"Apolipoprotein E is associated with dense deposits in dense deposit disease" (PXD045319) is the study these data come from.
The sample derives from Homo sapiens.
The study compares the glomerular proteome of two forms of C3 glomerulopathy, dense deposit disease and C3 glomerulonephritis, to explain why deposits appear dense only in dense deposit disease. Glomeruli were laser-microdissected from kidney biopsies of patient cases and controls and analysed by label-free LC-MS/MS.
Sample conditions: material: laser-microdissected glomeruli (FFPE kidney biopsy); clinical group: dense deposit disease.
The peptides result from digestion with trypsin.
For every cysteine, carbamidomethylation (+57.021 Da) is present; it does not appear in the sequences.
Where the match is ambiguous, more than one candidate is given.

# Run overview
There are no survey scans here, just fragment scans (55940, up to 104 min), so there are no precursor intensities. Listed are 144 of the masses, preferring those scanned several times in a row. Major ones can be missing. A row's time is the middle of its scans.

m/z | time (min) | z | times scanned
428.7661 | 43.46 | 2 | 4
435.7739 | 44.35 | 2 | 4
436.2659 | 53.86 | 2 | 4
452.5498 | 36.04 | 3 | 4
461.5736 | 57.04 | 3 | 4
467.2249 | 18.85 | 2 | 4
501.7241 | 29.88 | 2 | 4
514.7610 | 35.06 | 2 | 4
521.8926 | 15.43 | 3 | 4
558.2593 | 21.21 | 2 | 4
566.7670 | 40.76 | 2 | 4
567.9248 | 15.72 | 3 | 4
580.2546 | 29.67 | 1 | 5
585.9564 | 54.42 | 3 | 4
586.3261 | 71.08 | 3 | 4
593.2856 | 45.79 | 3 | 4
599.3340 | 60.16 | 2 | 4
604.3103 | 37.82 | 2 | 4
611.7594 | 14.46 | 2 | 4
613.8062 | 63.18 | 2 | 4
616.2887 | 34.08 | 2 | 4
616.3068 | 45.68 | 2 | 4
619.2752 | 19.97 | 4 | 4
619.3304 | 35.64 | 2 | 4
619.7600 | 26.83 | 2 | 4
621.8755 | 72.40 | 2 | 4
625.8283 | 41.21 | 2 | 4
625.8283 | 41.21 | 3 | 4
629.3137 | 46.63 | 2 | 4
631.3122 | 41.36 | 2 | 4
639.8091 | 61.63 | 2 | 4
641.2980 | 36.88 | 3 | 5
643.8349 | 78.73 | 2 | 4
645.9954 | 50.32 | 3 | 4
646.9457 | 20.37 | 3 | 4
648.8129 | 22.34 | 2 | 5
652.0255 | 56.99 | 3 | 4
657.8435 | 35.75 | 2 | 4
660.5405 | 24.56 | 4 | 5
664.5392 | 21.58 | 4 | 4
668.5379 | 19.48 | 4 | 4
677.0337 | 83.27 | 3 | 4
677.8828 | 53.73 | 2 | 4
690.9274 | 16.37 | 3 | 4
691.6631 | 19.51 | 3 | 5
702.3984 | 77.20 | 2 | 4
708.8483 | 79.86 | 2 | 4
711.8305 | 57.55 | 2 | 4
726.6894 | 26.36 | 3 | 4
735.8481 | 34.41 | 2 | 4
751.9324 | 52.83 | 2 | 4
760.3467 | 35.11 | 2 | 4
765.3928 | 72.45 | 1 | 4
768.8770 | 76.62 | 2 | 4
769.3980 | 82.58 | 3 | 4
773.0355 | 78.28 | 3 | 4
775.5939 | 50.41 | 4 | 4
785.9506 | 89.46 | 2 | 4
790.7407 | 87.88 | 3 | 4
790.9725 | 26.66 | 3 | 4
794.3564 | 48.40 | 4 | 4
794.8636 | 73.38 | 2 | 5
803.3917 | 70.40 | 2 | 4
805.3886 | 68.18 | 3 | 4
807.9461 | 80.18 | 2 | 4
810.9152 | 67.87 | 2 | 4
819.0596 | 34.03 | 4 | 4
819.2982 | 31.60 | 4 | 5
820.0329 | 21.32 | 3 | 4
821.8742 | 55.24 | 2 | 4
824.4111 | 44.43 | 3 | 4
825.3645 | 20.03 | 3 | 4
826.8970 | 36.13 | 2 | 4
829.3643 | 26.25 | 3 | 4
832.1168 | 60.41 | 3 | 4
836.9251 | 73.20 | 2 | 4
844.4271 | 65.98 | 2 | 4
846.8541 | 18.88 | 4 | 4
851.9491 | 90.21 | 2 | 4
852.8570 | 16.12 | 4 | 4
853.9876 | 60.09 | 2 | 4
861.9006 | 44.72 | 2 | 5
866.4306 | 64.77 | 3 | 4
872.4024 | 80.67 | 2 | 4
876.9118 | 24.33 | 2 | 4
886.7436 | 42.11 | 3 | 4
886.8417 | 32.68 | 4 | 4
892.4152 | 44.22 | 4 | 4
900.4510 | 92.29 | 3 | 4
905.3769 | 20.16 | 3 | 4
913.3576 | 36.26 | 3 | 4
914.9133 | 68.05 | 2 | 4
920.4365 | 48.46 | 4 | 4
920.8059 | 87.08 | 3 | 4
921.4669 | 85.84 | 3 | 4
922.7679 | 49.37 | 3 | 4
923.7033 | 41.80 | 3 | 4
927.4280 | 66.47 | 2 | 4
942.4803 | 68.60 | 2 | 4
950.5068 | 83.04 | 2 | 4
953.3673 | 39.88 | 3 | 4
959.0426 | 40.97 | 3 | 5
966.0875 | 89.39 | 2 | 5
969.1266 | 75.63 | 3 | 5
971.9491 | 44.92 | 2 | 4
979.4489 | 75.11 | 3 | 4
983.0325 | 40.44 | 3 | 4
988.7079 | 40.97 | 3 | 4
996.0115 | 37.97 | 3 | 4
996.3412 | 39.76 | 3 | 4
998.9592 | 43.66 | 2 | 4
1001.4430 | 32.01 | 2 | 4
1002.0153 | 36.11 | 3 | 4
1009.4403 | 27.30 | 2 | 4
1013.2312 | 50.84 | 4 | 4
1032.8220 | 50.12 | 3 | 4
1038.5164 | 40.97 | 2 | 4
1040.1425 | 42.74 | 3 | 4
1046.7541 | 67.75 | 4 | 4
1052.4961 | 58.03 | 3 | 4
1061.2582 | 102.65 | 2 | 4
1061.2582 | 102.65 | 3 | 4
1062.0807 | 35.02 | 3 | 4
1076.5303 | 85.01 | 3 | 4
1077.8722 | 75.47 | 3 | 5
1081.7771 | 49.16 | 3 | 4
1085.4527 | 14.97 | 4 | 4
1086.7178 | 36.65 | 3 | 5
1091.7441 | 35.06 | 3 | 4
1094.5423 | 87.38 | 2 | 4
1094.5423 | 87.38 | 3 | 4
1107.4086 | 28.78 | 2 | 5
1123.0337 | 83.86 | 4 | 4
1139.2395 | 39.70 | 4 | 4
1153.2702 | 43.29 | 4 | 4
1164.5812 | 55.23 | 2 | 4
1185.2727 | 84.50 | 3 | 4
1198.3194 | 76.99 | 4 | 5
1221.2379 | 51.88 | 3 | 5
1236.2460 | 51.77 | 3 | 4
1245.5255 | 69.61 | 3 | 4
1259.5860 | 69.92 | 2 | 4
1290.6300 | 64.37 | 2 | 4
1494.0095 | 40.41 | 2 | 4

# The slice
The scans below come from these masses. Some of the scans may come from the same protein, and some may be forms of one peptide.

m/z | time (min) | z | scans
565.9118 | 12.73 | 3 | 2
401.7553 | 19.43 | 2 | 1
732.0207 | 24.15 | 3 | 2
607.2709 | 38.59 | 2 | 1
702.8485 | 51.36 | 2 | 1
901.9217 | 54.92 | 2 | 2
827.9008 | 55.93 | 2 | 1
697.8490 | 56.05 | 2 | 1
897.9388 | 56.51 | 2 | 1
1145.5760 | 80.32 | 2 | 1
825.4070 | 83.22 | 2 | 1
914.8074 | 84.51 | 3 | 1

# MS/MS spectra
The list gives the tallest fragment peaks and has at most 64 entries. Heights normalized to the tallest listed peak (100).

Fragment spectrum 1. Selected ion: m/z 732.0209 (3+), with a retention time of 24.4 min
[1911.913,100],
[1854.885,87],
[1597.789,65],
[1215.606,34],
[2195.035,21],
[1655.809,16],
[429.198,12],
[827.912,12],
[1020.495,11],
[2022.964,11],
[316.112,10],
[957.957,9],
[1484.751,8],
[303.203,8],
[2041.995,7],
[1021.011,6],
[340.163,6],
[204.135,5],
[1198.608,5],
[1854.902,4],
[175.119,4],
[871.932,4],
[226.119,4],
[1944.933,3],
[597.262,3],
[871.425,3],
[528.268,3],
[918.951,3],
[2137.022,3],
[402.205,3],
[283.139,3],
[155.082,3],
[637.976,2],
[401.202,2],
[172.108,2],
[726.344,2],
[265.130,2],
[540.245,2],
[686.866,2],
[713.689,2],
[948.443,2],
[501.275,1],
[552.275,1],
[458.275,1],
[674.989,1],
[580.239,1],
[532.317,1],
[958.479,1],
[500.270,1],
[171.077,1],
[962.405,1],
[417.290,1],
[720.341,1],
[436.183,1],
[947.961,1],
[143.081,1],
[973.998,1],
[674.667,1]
Assignments: {"175.119": "y1", "458.275": "y4", "1215.606": "y12", "1484.751": "y15", "1597.789": "y16", "827.912": "y17^2+", "871.425": "y18^2+", "1854.902": "y19", "1911.913": "y20", "637.976": "y20^3+", "1020.495": "y21^2+", "2137.022": "y22", "155.082": "b2", "283.139": "b3", "340.163": "b4", "540.245": "b6", "597.262": "b7", "918.951": "y19-H2O^2+", "2022.964": "y21-NH3", "265.130": "b3-H2O", "436.183": "b5-NH3", "580.239": "b7-NH3", "726.344": "precursor-NH3^3+", "143.081": "internal-GP(ox)-CO", "171.077": "internal-GP(ox)", "226.119": "internal-PQ", "871.932": "y18^2+ iso1"}
Possible identities:
#1 GPQGP(ox)SGP(ox)P(ox)GVP(ox)GSP(ox)GSSRP(ox)GLR	0.75
#2 something else	0.25
From: Collagen alpha-3(IV) chain (COL4A3, Q01955), if the peptide is right

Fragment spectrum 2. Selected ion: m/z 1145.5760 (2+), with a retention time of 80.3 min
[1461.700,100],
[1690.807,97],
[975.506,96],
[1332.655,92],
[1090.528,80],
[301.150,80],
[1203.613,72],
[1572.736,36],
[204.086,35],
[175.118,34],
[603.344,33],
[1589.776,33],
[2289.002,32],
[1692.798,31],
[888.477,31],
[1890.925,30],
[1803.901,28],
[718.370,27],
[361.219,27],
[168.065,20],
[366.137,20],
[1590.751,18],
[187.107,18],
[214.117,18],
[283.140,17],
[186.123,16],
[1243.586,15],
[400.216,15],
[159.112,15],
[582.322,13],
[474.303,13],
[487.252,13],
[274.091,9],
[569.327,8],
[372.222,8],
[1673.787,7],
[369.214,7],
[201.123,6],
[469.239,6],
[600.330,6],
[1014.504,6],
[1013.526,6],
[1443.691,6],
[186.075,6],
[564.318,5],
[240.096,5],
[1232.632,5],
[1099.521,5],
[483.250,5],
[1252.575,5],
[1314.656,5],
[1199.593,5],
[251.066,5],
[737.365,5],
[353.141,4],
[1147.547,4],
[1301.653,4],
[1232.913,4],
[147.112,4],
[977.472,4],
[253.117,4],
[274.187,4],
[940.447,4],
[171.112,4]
Assignments: {"175.118": "y1", "274.187": "y2", "361.219": "y3", "474.303": "y4", "603.344": "y5", "718.370": "y6", "888.477": "y8", "975.506": "y9", "1090.528": "y10", "1203.613": "y11", "1332.655": "y12", "1461.700": "y13", "1589.776": "y14", "1690.807": "y15", "1803.901": "y16", "1890.925": "y17", "187.107": "b2", "301.150": "b3", "400.216": "b4", "487.252": "b5", "600.330": "b6", "1314.656": "y12-H2O", "1443.691": "y13-H2O", "1572.736": "y14-NH3", "1673.787": "y15-NH3", "283.140": "b3-H2O", "469.239": "b5-H2O", "582.322": "b6-H2O", "159.112": "a2", "372.222": "a4", "171.112": "internal-GL", "186.123": "internal-VN-CO", "201.123": "internal-SL", "214.117": "internal-VN"}
Possible identities:
#1 SVNVSLTQEELDSGLDELSVR	0.99
From: PALM2-AKAP2 fusion protein (PALM2AKAP2, Q9Y2D5)

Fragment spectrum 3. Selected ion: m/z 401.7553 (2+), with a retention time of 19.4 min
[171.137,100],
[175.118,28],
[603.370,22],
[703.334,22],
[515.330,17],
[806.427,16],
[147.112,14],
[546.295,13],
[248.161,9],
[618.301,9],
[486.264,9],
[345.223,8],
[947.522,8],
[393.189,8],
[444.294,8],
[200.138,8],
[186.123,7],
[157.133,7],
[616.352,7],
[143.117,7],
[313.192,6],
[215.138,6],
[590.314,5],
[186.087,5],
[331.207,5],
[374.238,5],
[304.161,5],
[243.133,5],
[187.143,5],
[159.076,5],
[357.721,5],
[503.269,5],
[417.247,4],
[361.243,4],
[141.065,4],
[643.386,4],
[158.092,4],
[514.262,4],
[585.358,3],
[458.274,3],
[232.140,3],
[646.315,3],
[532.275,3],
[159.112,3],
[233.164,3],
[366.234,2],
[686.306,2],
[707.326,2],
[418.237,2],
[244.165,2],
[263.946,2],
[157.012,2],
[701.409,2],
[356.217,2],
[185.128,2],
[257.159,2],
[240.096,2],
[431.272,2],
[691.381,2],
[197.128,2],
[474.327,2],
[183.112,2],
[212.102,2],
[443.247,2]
Assignments: {"147.112": "y1", "248.161": "y2", "361.243": "y3", "474.327": "y4", "603.370": "y5", "366.234": "y6^2+", "200.138": "b2", "585.358": "y5-H2O", "357.721": "y6-NH3^2+", "183.112": "b2-NH3"}
Possible identities:
#1 AKEILTK	0.99
From: Serine/threonine-protein phosphatase 2A catalytic subunit beta isoform (PPP2CB, P62714) (or a close relative)

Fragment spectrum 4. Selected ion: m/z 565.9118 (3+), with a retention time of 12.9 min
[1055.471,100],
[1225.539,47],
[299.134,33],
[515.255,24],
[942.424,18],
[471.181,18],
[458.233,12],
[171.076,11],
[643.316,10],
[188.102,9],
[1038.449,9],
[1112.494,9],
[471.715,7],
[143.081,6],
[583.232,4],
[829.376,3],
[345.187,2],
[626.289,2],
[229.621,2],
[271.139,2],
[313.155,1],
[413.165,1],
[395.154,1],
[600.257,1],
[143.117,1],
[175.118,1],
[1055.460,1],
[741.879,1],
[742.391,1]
Assignments: {"175.118": "y1", "345.187": "y3", "458.233": "y4", "229.621": "y4^2+", "515.255": "y5", "643.316": "y6", "829.376": "y8", "942.424": "y9", "471.715": "y9^2+", "1055.471": "y10", "1112.494": "y11", "1225.539": "y12", "471.181": "b5", "626.289": "y6-NH3", "1038.449": "y10-NH3", "143.081": "internal-P(ox)G-CO", "171.076": "internal-P(ox)G", "299.134": "internal-P(ox)GQ", "413.165": "internal-P(ox)P(ox)GE", "583.232": "internal-P(ox)GP(ox)P(ox)GE"}
Possible identities:
#1 GDP(ox)GQP(ox)GP(ox)P(ox)GEQGP(ox)P(ox)GR	0.70
#2 something else	0.30
From: Collagen alpha-3(IV) chain (COL4A3, Q01955), if the peptide is right

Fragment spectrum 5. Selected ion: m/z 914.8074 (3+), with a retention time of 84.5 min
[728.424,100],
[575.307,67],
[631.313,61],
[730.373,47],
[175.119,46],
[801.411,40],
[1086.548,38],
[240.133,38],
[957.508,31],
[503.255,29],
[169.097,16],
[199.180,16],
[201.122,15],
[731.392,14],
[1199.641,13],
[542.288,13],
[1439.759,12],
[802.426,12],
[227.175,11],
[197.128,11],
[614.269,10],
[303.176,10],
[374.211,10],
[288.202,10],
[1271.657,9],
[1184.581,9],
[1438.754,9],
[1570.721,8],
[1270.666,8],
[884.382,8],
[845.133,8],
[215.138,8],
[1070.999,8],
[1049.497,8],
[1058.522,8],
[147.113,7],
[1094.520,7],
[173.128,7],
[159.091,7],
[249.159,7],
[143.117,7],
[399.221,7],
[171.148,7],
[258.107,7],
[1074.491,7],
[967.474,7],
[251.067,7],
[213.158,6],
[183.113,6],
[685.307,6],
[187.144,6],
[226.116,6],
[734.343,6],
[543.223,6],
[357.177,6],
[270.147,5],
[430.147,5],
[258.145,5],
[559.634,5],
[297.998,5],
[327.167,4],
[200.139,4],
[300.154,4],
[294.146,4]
Assignments: {"175.119": "y1", "303.176": "y2", "374.211": "y3", "503.255": "y4", "631.313": "y5", "730.373": "y6", "801.411": "y7", "957.508": "y8", "1086.548": "y9", "1199.641": "y10", "1270.666": "y11", "1438.754": "y13", "227.175": "b2", "357.177": "y6-NH3^2+", "1058.522": "b10-NH3", "199.180": "a2", "169.097": "internal-PA", "240.133": "internal-PAA", "258.107": "internal-QE", "327.167": "internal-GATP", "399.221": "internal-IEK(fo)", "1439.759": "y13 iso1"}
Possible identities:
#1 LLLFSDGNSQGATPAAIEK(fo)AVQEAQR	0.90
From: Collagen alpha-1(VI) chain (COL6A1, P12109)

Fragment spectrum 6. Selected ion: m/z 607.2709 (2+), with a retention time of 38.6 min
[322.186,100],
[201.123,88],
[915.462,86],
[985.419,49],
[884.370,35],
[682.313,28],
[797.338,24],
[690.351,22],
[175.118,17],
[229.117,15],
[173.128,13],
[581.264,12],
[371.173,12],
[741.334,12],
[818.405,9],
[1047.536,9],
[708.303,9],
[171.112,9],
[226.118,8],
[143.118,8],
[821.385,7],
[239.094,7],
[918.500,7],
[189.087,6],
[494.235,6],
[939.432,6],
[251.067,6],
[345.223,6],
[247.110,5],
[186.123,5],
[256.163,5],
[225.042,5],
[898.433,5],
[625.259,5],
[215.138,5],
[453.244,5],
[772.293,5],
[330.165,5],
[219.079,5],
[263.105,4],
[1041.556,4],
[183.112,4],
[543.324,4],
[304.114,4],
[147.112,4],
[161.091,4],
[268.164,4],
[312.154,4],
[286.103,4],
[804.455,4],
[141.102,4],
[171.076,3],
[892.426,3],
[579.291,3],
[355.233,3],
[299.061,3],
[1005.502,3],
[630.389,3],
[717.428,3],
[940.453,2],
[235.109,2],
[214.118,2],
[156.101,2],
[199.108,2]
Assignments: {"175.118": "y1", "322.186": "y2", "494.235": "y4", "581.264": "y5", "682.313": "y6", "797.338": "y7", "884.370": "y8", "985.419": "y9", "229.117": "b2", "330.165": "b3", "312.154": "b3-H2O", "201.123": "a2", "161.091": "internal-TS-CO", "171.076": "internal-TS-H2O", "189.087": "internal-TS", "215.138": "internal-IT", "286.103": "internal-TSD-H2O", "304.114": "internal-TSD"}
Possible identities:
#1 DITSDTSGDFR	0.99
From: Annexin A1 (ANXA1, P04083)

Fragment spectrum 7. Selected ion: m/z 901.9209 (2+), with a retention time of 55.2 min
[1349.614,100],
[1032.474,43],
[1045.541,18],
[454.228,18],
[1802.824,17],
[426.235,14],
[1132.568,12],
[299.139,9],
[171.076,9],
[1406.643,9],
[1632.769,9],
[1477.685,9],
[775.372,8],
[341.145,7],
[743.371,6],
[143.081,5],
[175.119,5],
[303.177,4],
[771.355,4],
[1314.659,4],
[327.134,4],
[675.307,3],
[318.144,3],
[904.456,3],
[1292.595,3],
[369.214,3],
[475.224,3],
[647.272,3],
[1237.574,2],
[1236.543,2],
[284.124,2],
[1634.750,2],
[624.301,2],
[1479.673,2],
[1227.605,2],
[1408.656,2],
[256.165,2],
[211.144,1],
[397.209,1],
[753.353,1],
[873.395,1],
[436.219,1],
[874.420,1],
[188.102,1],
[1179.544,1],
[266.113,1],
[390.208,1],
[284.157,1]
Assignments: {"175.119": "y1", "775.372": "y7", "1032.474": "y10", "1179.544": "y11", "1349.614": "y13", "675.307": "y13^2+", "1632.769": "y16", "171.076": "b2", "284.124": "b3", "341.145": "b4", "454.228": "b5", "624.301": "b7", "771.355": "b8", "266.113": "b3-H2O", "436.219": "b5-H2O", "753.353": "b8-H2O", "143.081": "a2", "426.235": "a5", "743.371": "a8", "1802.824": "precursor", "284.157": "internal-P(ox)GL", "318.144": "internal-P(ox)GF", "397.209": "internal-P(ox)P(ox)GL"}
Possible identities:
#1 GP(ox)P(ox)GLP(ox)GFP(ox)GSP(ox)GP(ox)M(ox)GIR	0.75
#2 something else	0.25
From: Collagen alpha-3(IV) chain (COL4A3, Q01955), if the peptide is right

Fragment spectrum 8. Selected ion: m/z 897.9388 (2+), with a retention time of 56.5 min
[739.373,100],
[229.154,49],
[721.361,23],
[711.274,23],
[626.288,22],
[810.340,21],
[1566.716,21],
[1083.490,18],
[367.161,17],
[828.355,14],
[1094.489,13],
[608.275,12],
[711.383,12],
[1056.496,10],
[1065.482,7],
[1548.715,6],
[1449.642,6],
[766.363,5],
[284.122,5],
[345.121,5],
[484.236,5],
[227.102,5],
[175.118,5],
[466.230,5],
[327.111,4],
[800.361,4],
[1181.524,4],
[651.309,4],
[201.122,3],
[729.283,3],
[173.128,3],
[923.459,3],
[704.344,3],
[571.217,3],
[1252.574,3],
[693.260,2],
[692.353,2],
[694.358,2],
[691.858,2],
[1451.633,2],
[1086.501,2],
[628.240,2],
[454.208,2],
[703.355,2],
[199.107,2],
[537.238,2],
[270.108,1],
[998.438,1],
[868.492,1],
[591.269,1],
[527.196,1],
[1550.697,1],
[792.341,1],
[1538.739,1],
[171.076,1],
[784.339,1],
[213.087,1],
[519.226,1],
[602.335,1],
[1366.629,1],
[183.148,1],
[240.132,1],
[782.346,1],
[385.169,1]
Assignments: {"229.154": "y2", "1056.496": "y10", "454.208": "b4", "626.288": "b6", "739.373": "b7", "923.459": "b9", "1083.490": "b10", "1566.716": "b15", "537.238": "b5-H2O", "608.275": "b6-H2O", "721.361": "b7-H2O", "1065.482": "b10-H2O", "1449.642": "b14-H2O", "1548.715": "b15-H2O", "711.383": "a7", "173.128": "internal-TV-CO", "199.107": "internal-PE-CO", "201.122": "internal-TV", "227.102": "internal-PE", "284.122": "internal-PEG", "327.111": "internal-PSC-H2O", "345.121": "internal-PSC", "385.169": "internal-PEGT", "484.236": "internal-PEGTV", "571.217": "internal-PSCPE", "628.240": "internal-PSCPEG"}
Possible identities:
#1 HSQTTAIPSCPEGTVPL	0.90
From: Collagen alpha-3(IV) chain (COL4A3, Q01955)

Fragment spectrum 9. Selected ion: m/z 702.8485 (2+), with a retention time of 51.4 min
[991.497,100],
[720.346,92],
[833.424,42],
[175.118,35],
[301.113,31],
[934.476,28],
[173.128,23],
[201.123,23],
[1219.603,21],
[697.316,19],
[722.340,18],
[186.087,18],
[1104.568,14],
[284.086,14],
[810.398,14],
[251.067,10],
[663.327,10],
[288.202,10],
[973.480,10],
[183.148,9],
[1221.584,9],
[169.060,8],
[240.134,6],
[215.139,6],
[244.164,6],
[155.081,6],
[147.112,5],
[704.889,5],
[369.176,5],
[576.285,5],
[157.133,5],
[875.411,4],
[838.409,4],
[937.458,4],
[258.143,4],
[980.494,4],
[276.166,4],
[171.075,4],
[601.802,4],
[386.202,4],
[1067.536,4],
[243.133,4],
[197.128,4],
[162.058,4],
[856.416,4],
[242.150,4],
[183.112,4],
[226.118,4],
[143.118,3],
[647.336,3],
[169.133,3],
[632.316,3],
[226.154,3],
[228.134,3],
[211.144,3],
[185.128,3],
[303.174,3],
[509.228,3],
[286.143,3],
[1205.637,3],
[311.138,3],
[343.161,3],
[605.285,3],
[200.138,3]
Assignments: {"175.118": "y1", "303.174": "y2", "576.285": "y4", "663.327": "y5", "720.346": "y6", "833.424": "y7", "934.476": "y8", "991.497": "y9", "1104.568": "y10", "1219.603": "y11", "186.087": "b2", "301.113": "b3", "973.480": "y9-H2O", "601.802": "y11-NH3^2+", "169.060": "b2-NH3", "284.086": "b3-NH3", "197.128": "internal-TL-H2O", "215.139": "internal-TL", "240.134": "internal-LGS-H2O", "242.150": "internal-LQ", "258.143": "internal-LGS"}
Possible identities:
#1 GQDLGTLGSCLQR	0.99
From: Collagen alpha-3(IV) chain (COL4A3, Q01955)

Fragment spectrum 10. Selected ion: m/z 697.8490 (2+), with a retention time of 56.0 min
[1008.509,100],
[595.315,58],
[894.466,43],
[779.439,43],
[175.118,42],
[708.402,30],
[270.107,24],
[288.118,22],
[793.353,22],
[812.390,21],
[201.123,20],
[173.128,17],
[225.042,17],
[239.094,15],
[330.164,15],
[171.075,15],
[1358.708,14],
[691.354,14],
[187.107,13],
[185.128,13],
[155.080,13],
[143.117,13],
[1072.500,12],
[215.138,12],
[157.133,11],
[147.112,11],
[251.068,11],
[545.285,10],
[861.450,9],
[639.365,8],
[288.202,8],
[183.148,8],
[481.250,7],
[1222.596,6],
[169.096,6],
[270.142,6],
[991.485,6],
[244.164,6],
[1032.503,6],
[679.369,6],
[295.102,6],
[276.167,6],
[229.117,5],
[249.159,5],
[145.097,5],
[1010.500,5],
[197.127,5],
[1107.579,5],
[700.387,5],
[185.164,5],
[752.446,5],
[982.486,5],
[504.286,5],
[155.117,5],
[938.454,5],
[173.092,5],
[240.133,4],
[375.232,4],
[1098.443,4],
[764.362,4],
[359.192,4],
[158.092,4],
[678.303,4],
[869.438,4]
Assignments: {"175.118": "y1", "276.167": "y2", "375.232": "y3", "595.315": "y5", "708.402": "y6", "779.439": "y7", "894.466": "y8", "1008.509": "y9", "1107.579": "y10", "1222.596": "y11", "173.092": "b2", "288.118": "b3", "158.092": "y1-NH3", "991.485": "y9-NH3", "545.285": "y10-H2O^2+", "155.080": "b2-H2O", "270.107": "b3-H2O", "145.097": "a2", "157.133": "internal-AL-CO", "173.128": "internal-VT-CO", "185.128": "internal-AL", "201.123": "internal-VT"}
Possible identities:
#1 ATDVNDALGYVTR	0.99
From: Collagen alpha-1(VI) chain (COL6A1, P12109)

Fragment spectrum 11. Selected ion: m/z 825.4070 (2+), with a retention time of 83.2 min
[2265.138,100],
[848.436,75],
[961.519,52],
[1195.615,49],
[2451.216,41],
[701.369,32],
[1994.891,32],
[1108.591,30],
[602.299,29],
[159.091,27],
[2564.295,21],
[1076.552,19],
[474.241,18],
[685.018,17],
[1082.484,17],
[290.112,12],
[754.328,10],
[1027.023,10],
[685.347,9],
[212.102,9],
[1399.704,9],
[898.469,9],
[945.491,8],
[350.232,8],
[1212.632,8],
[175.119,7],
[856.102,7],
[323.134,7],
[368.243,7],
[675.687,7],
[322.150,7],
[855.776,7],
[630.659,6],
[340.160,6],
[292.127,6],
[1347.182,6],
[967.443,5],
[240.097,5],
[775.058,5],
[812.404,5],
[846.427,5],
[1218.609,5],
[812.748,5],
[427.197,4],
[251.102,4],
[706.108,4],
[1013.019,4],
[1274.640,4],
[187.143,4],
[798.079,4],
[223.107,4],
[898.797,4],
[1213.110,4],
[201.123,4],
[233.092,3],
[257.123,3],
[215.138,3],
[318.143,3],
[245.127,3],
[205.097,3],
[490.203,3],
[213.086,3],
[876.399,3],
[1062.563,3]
Assignments: {"175.119": "y1", "474.241": "y4", "602.299": "y5", "701.369": "y6", "848.436": "y7", "961.519": "y8", "1108.591": "y9", "1195.615": "y10", "1399.704": "y12", "251.102": "b2", "233.092": "b2-H2O", "290.112": "b3-H2O", "223.107": "a2", "292.127": "internal-SGF"}
Possible identities:
#1 YSGFSFLFVQGNQR	0.99
From: Collagen alpha-3(IV) chain (COL4A3, Q01955)

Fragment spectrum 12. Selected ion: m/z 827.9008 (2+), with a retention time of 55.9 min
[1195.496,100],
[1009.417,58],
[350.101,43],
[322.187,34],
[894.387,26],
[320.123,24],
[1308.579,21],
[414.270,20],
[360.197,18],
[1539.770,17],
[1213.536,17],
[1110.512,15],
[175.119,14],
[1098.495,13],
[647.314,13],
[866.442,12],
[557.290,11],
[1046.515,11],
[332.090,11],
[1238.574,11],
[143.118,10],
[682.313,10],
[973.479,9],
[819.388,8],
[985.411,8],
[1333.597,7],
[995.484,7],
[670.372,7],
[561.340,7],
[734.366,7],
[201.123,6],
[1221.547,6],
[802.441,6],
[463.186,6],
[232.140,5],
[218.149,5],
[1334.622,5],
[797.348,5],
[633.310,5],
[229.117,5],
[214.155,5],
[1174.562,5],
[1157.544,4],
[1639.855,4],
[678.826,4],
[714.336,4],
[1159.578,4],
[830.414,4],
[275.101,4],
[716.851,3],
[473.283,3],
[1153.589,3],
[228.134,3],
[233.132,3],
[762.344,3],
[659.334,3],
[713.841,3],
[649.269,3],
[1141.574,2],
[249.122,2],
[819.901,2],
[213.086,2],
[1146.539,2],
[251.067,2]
Against scan 6, the neutral mass is about 441.26 Da heavier. The peaks in common include scan 6's b2, y1, y2, y6, y7 and y9.
Assignments: {"175.119": "y1", "322.187": "y2", "682.313": "y6", "797.348": "y7", "985.411": "y9", "1098.495": "y10", "1213.536": "y11", "713.841": "y13^2+", "1539.770": "y14", "229.117": "b2", "557.290": "b5", "670.372": "b6", "973.479": "b9", "1333.597": "b13", "201.123": "a2", "819.388": "precursor-NH3^2+", "320.123": "internal-GDF"}
Possible identities:
#1 DLAK(me)DITSDTSGDFR	0.90
From: Annexin A1 (ANXA1, P04083)

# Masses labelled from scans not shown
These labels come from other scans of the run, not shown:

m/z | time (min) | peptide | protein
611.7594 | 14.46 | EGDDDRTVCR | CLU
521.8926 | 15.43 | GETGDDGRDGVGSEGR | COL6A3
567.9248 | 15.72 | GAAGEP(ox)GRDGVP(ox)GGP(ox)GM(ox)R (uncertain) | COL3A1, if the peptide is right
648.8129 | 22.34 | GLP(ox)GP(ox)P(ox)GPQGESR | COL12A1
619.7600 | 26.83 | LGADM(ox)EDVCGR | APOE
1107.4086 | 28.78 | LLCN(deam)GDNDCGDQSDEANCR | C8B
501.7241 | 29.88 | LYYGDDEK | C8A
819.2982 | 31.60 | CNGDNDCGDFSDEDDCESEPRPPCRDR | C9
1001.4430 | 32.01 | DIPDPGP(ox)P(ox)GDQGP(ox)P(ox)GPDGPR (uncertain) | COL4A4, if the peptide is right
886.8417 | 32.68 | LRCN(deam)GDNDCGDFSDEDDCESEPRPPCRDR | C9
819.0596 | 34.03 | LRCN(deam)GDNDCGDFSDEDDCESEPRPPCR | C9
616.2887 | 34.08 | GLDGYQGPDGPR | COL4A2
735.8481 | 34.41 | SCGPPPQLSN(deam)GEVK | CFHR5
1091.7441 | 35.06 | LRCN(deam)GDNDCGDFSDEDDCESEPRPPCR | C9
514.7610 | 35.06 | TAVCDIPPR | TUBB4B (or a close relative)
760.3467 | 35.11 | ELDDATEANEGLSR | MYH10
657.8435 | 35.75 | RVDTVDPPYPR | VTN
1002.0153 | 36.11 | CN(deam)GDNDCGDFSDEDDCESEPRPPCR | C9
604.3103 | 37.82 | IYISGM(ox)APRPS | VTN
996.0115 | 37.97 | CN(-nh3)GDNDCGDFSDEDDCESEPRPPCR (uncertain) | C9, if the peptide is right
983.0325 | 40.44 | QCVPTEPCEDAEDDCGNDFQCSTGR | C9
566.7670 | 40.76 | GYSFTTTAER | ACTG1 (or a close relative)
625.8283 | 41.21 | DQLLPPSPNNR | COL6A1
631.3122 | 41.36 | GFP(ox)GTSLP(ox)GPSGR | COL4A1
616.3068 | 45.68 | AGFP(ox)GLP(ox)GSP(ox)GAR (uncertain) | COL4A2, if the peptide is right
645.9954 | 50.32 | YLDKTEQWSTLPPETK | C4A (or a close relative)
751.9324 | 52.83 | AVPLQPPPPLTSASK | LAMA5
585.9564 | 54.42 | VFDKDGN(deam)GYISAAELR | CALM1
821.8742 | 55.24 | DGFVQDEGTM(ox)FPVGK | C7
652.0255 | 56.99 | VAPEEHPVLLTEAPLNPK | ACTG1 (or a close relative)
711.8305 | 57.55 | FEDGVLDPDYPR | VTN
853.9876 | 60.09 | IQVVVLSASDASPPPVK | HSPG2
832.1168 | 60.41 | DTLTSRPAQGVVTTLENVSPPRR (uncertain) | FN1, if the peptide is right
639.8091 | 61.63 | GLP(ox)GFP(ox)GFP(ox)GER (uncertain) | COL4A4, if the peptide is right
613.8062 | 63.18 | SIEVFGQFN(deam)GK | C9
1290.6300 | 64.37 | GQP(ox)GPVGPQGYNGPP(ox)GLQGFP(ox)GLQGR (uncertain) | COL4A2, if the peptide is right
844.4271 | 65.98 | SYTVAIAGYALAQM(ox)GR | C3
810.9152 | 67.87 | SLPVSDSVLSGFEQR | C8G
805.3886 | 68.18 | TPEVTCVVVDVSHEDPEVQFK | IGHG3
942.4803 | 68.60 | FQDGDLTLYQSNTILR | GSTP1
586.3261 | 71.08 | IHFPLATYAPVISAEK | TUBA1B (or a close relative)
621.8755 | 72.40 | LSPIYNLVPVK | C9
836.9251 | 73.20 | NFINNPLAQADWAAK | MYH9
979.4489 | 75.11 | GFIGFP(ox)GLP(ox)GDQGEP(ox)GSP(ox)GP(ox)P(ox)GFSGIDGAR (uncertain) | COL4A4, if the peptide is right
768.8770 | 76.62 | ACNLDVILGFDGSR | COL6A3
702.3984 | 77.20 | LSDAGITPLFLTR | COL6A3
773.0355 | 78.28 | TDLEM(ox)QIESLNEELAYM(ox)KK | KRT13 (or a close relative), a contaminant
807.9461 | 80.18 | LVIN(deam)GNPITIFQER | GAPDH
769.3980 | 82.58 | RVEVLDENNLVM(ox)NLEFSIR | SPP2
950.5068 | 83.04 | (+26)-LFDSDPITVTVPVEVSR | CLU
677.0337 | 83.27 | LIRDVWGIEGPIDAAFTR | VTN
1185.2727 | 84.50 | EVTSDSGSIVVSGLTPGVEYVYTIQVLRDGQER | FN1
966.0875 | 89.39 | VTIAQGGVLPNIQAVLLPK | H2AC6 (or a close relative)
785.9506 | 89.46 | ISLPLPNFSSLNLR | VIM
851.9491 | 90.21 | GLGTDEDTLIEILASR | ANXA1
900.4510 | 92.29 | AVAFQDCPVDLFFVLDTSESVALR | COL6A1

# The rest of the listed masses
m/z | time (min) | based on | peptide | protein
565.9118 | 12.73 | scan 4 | GDP(ox)GQP(ox)GP(ox)P(ox)GEQGP(ox)P(ox)GR (uncertain) | COL4A3, if the peptide is right
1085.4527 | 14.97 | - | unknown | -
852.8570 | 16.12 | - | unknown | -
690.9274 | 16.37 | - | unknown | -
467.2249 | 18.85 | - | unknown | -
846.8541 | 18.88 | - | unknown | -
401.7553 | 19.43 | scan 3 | AKEILTK | PPP2CB (or a close relative)
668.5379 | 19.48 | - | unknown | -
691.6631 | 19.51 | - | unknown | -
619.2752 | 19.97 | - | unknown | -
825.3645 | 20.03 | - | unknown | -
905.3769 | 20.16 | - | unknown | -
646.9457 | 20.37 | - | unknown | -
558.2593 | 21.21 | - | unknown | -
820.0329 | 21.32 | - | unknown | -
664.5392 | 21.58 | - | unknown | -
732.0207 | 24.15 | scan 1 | GPQGP(ox)SGP(ox)P(ox)GVP(ox)GSP(ox)GSSRP(ox)GLR (uncertain) | COL4A3, if the peptide is right
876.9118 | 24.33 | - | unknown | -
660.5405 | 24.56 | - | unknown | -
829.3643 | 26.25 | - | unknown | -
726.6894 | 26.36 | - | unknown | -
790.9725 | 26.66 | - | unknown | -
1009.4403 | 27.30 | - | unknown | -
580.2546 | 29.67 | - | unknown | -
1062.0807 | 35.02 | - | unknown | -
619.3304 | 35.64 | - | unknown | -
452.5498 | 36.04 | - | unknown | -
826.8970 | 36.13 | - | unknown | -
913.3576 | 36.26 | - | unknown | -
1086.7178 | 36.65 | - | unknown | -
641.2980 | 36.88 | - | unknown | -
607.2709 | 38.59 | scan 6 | DITSDTSGDFR | ANXA1
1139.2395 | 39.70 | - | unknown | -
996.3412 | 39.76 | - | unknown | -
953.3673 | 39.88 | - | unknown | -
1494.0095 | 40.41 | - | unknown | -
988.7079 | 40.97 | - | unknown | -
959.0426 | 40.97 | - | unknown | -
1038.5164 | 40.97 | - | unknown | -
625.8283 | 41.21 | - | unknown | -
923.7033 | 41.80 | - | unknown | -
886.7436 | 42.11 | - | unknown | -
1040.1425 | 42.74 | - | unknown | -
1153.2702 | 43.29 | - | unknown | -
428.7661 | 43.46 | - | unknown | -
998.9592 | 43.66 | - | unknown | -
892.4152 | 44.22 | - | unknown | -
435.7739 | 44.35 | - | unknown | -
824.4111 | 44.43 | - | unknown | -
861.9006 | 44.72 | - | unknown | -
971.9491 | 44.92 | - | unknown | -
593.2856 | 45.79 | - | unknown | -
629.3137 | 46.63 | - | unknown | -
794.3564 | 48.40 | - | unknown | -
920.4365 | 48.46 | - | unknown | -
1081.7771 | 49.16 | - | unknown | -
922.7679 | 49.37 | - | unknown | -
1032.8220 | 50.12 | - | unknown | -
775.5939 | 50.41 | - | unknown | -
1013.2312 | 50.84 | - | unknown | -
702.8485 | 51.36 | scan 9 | GQDLGTLGSCLQR | COL4A3
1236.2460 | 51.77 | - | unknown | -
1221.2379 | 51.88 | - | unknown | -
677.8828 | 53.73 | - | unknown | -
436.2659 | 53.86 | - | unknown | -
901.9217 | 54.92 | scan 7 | GP(ox)P(ox)GLP(ox)GFP(ox)GSP(ox)GP(ox)M(ox)GIR (uncertain) | COL4A3, if the peptide is right
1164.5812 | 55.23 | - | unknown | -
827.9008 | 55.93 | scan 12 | DLAK(me)DITSDTSGDFR | ANXA1
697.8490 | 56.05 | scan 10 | ATDVNDALGYVTR | COL6A1
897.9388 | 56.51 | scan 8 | HSQTTAIPSCPEGTVPL | COL4A3
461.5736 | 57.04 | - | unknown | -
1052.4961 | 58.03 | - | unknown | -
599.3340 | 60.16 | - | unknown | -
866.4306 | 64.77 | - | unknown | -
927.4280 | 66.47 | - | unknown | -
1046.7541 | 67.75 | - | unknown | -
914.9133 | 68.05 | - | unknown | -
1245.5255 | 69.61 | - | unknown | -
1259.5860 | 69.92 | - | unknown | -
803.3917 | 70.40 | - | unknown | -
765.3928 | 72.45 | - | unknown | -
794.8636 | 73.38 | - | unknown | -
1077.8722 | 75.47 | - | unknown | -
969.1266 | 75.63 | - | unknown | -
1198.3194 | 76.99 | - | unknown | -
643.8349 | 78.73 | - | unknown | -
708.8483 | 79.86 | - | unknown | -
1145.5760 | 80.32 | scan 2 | SVNVSLTQEELDSGLDELSVR | PALM2AKAP2
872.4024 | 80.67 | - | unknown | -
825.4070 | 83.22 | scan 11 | YSGFSFLFVQGNQR | COL4A3
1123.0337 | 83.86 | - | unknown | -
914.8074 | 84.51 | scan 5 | LLLFSDGNSQGATPAAIEK(fo)AVQEAQR | COL6A1
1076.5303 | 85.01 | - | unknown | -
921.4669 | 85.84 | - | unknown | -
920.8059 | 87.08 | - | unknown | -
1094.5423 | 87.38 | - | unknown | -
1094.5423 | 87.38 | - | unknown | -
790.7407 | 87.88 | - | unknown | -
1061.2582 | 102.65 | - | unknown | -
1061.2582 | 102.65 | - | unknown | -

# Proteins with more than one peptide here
- Scans 5 and 10: 2 peptides of Collagen alpha-1(VI) chain (COL6A1, P12109). These scans cover residues 913-925 and 939-964 of its 1028 residues.
- Scans 6 and 12: 2 peptides of Annexin A1 (ANXA1, P04083). These scans cover residues 163-177 of its 346 residues.
- Scans 8, 9 and 11: 3 peptides of Collagen alpha-3(IV) chain (COL4A3, Q01955). These scans cover residues 1451-1481 and 1484-1496 of its 1670 residues. Scans 1, 4 and 7 may belong here too.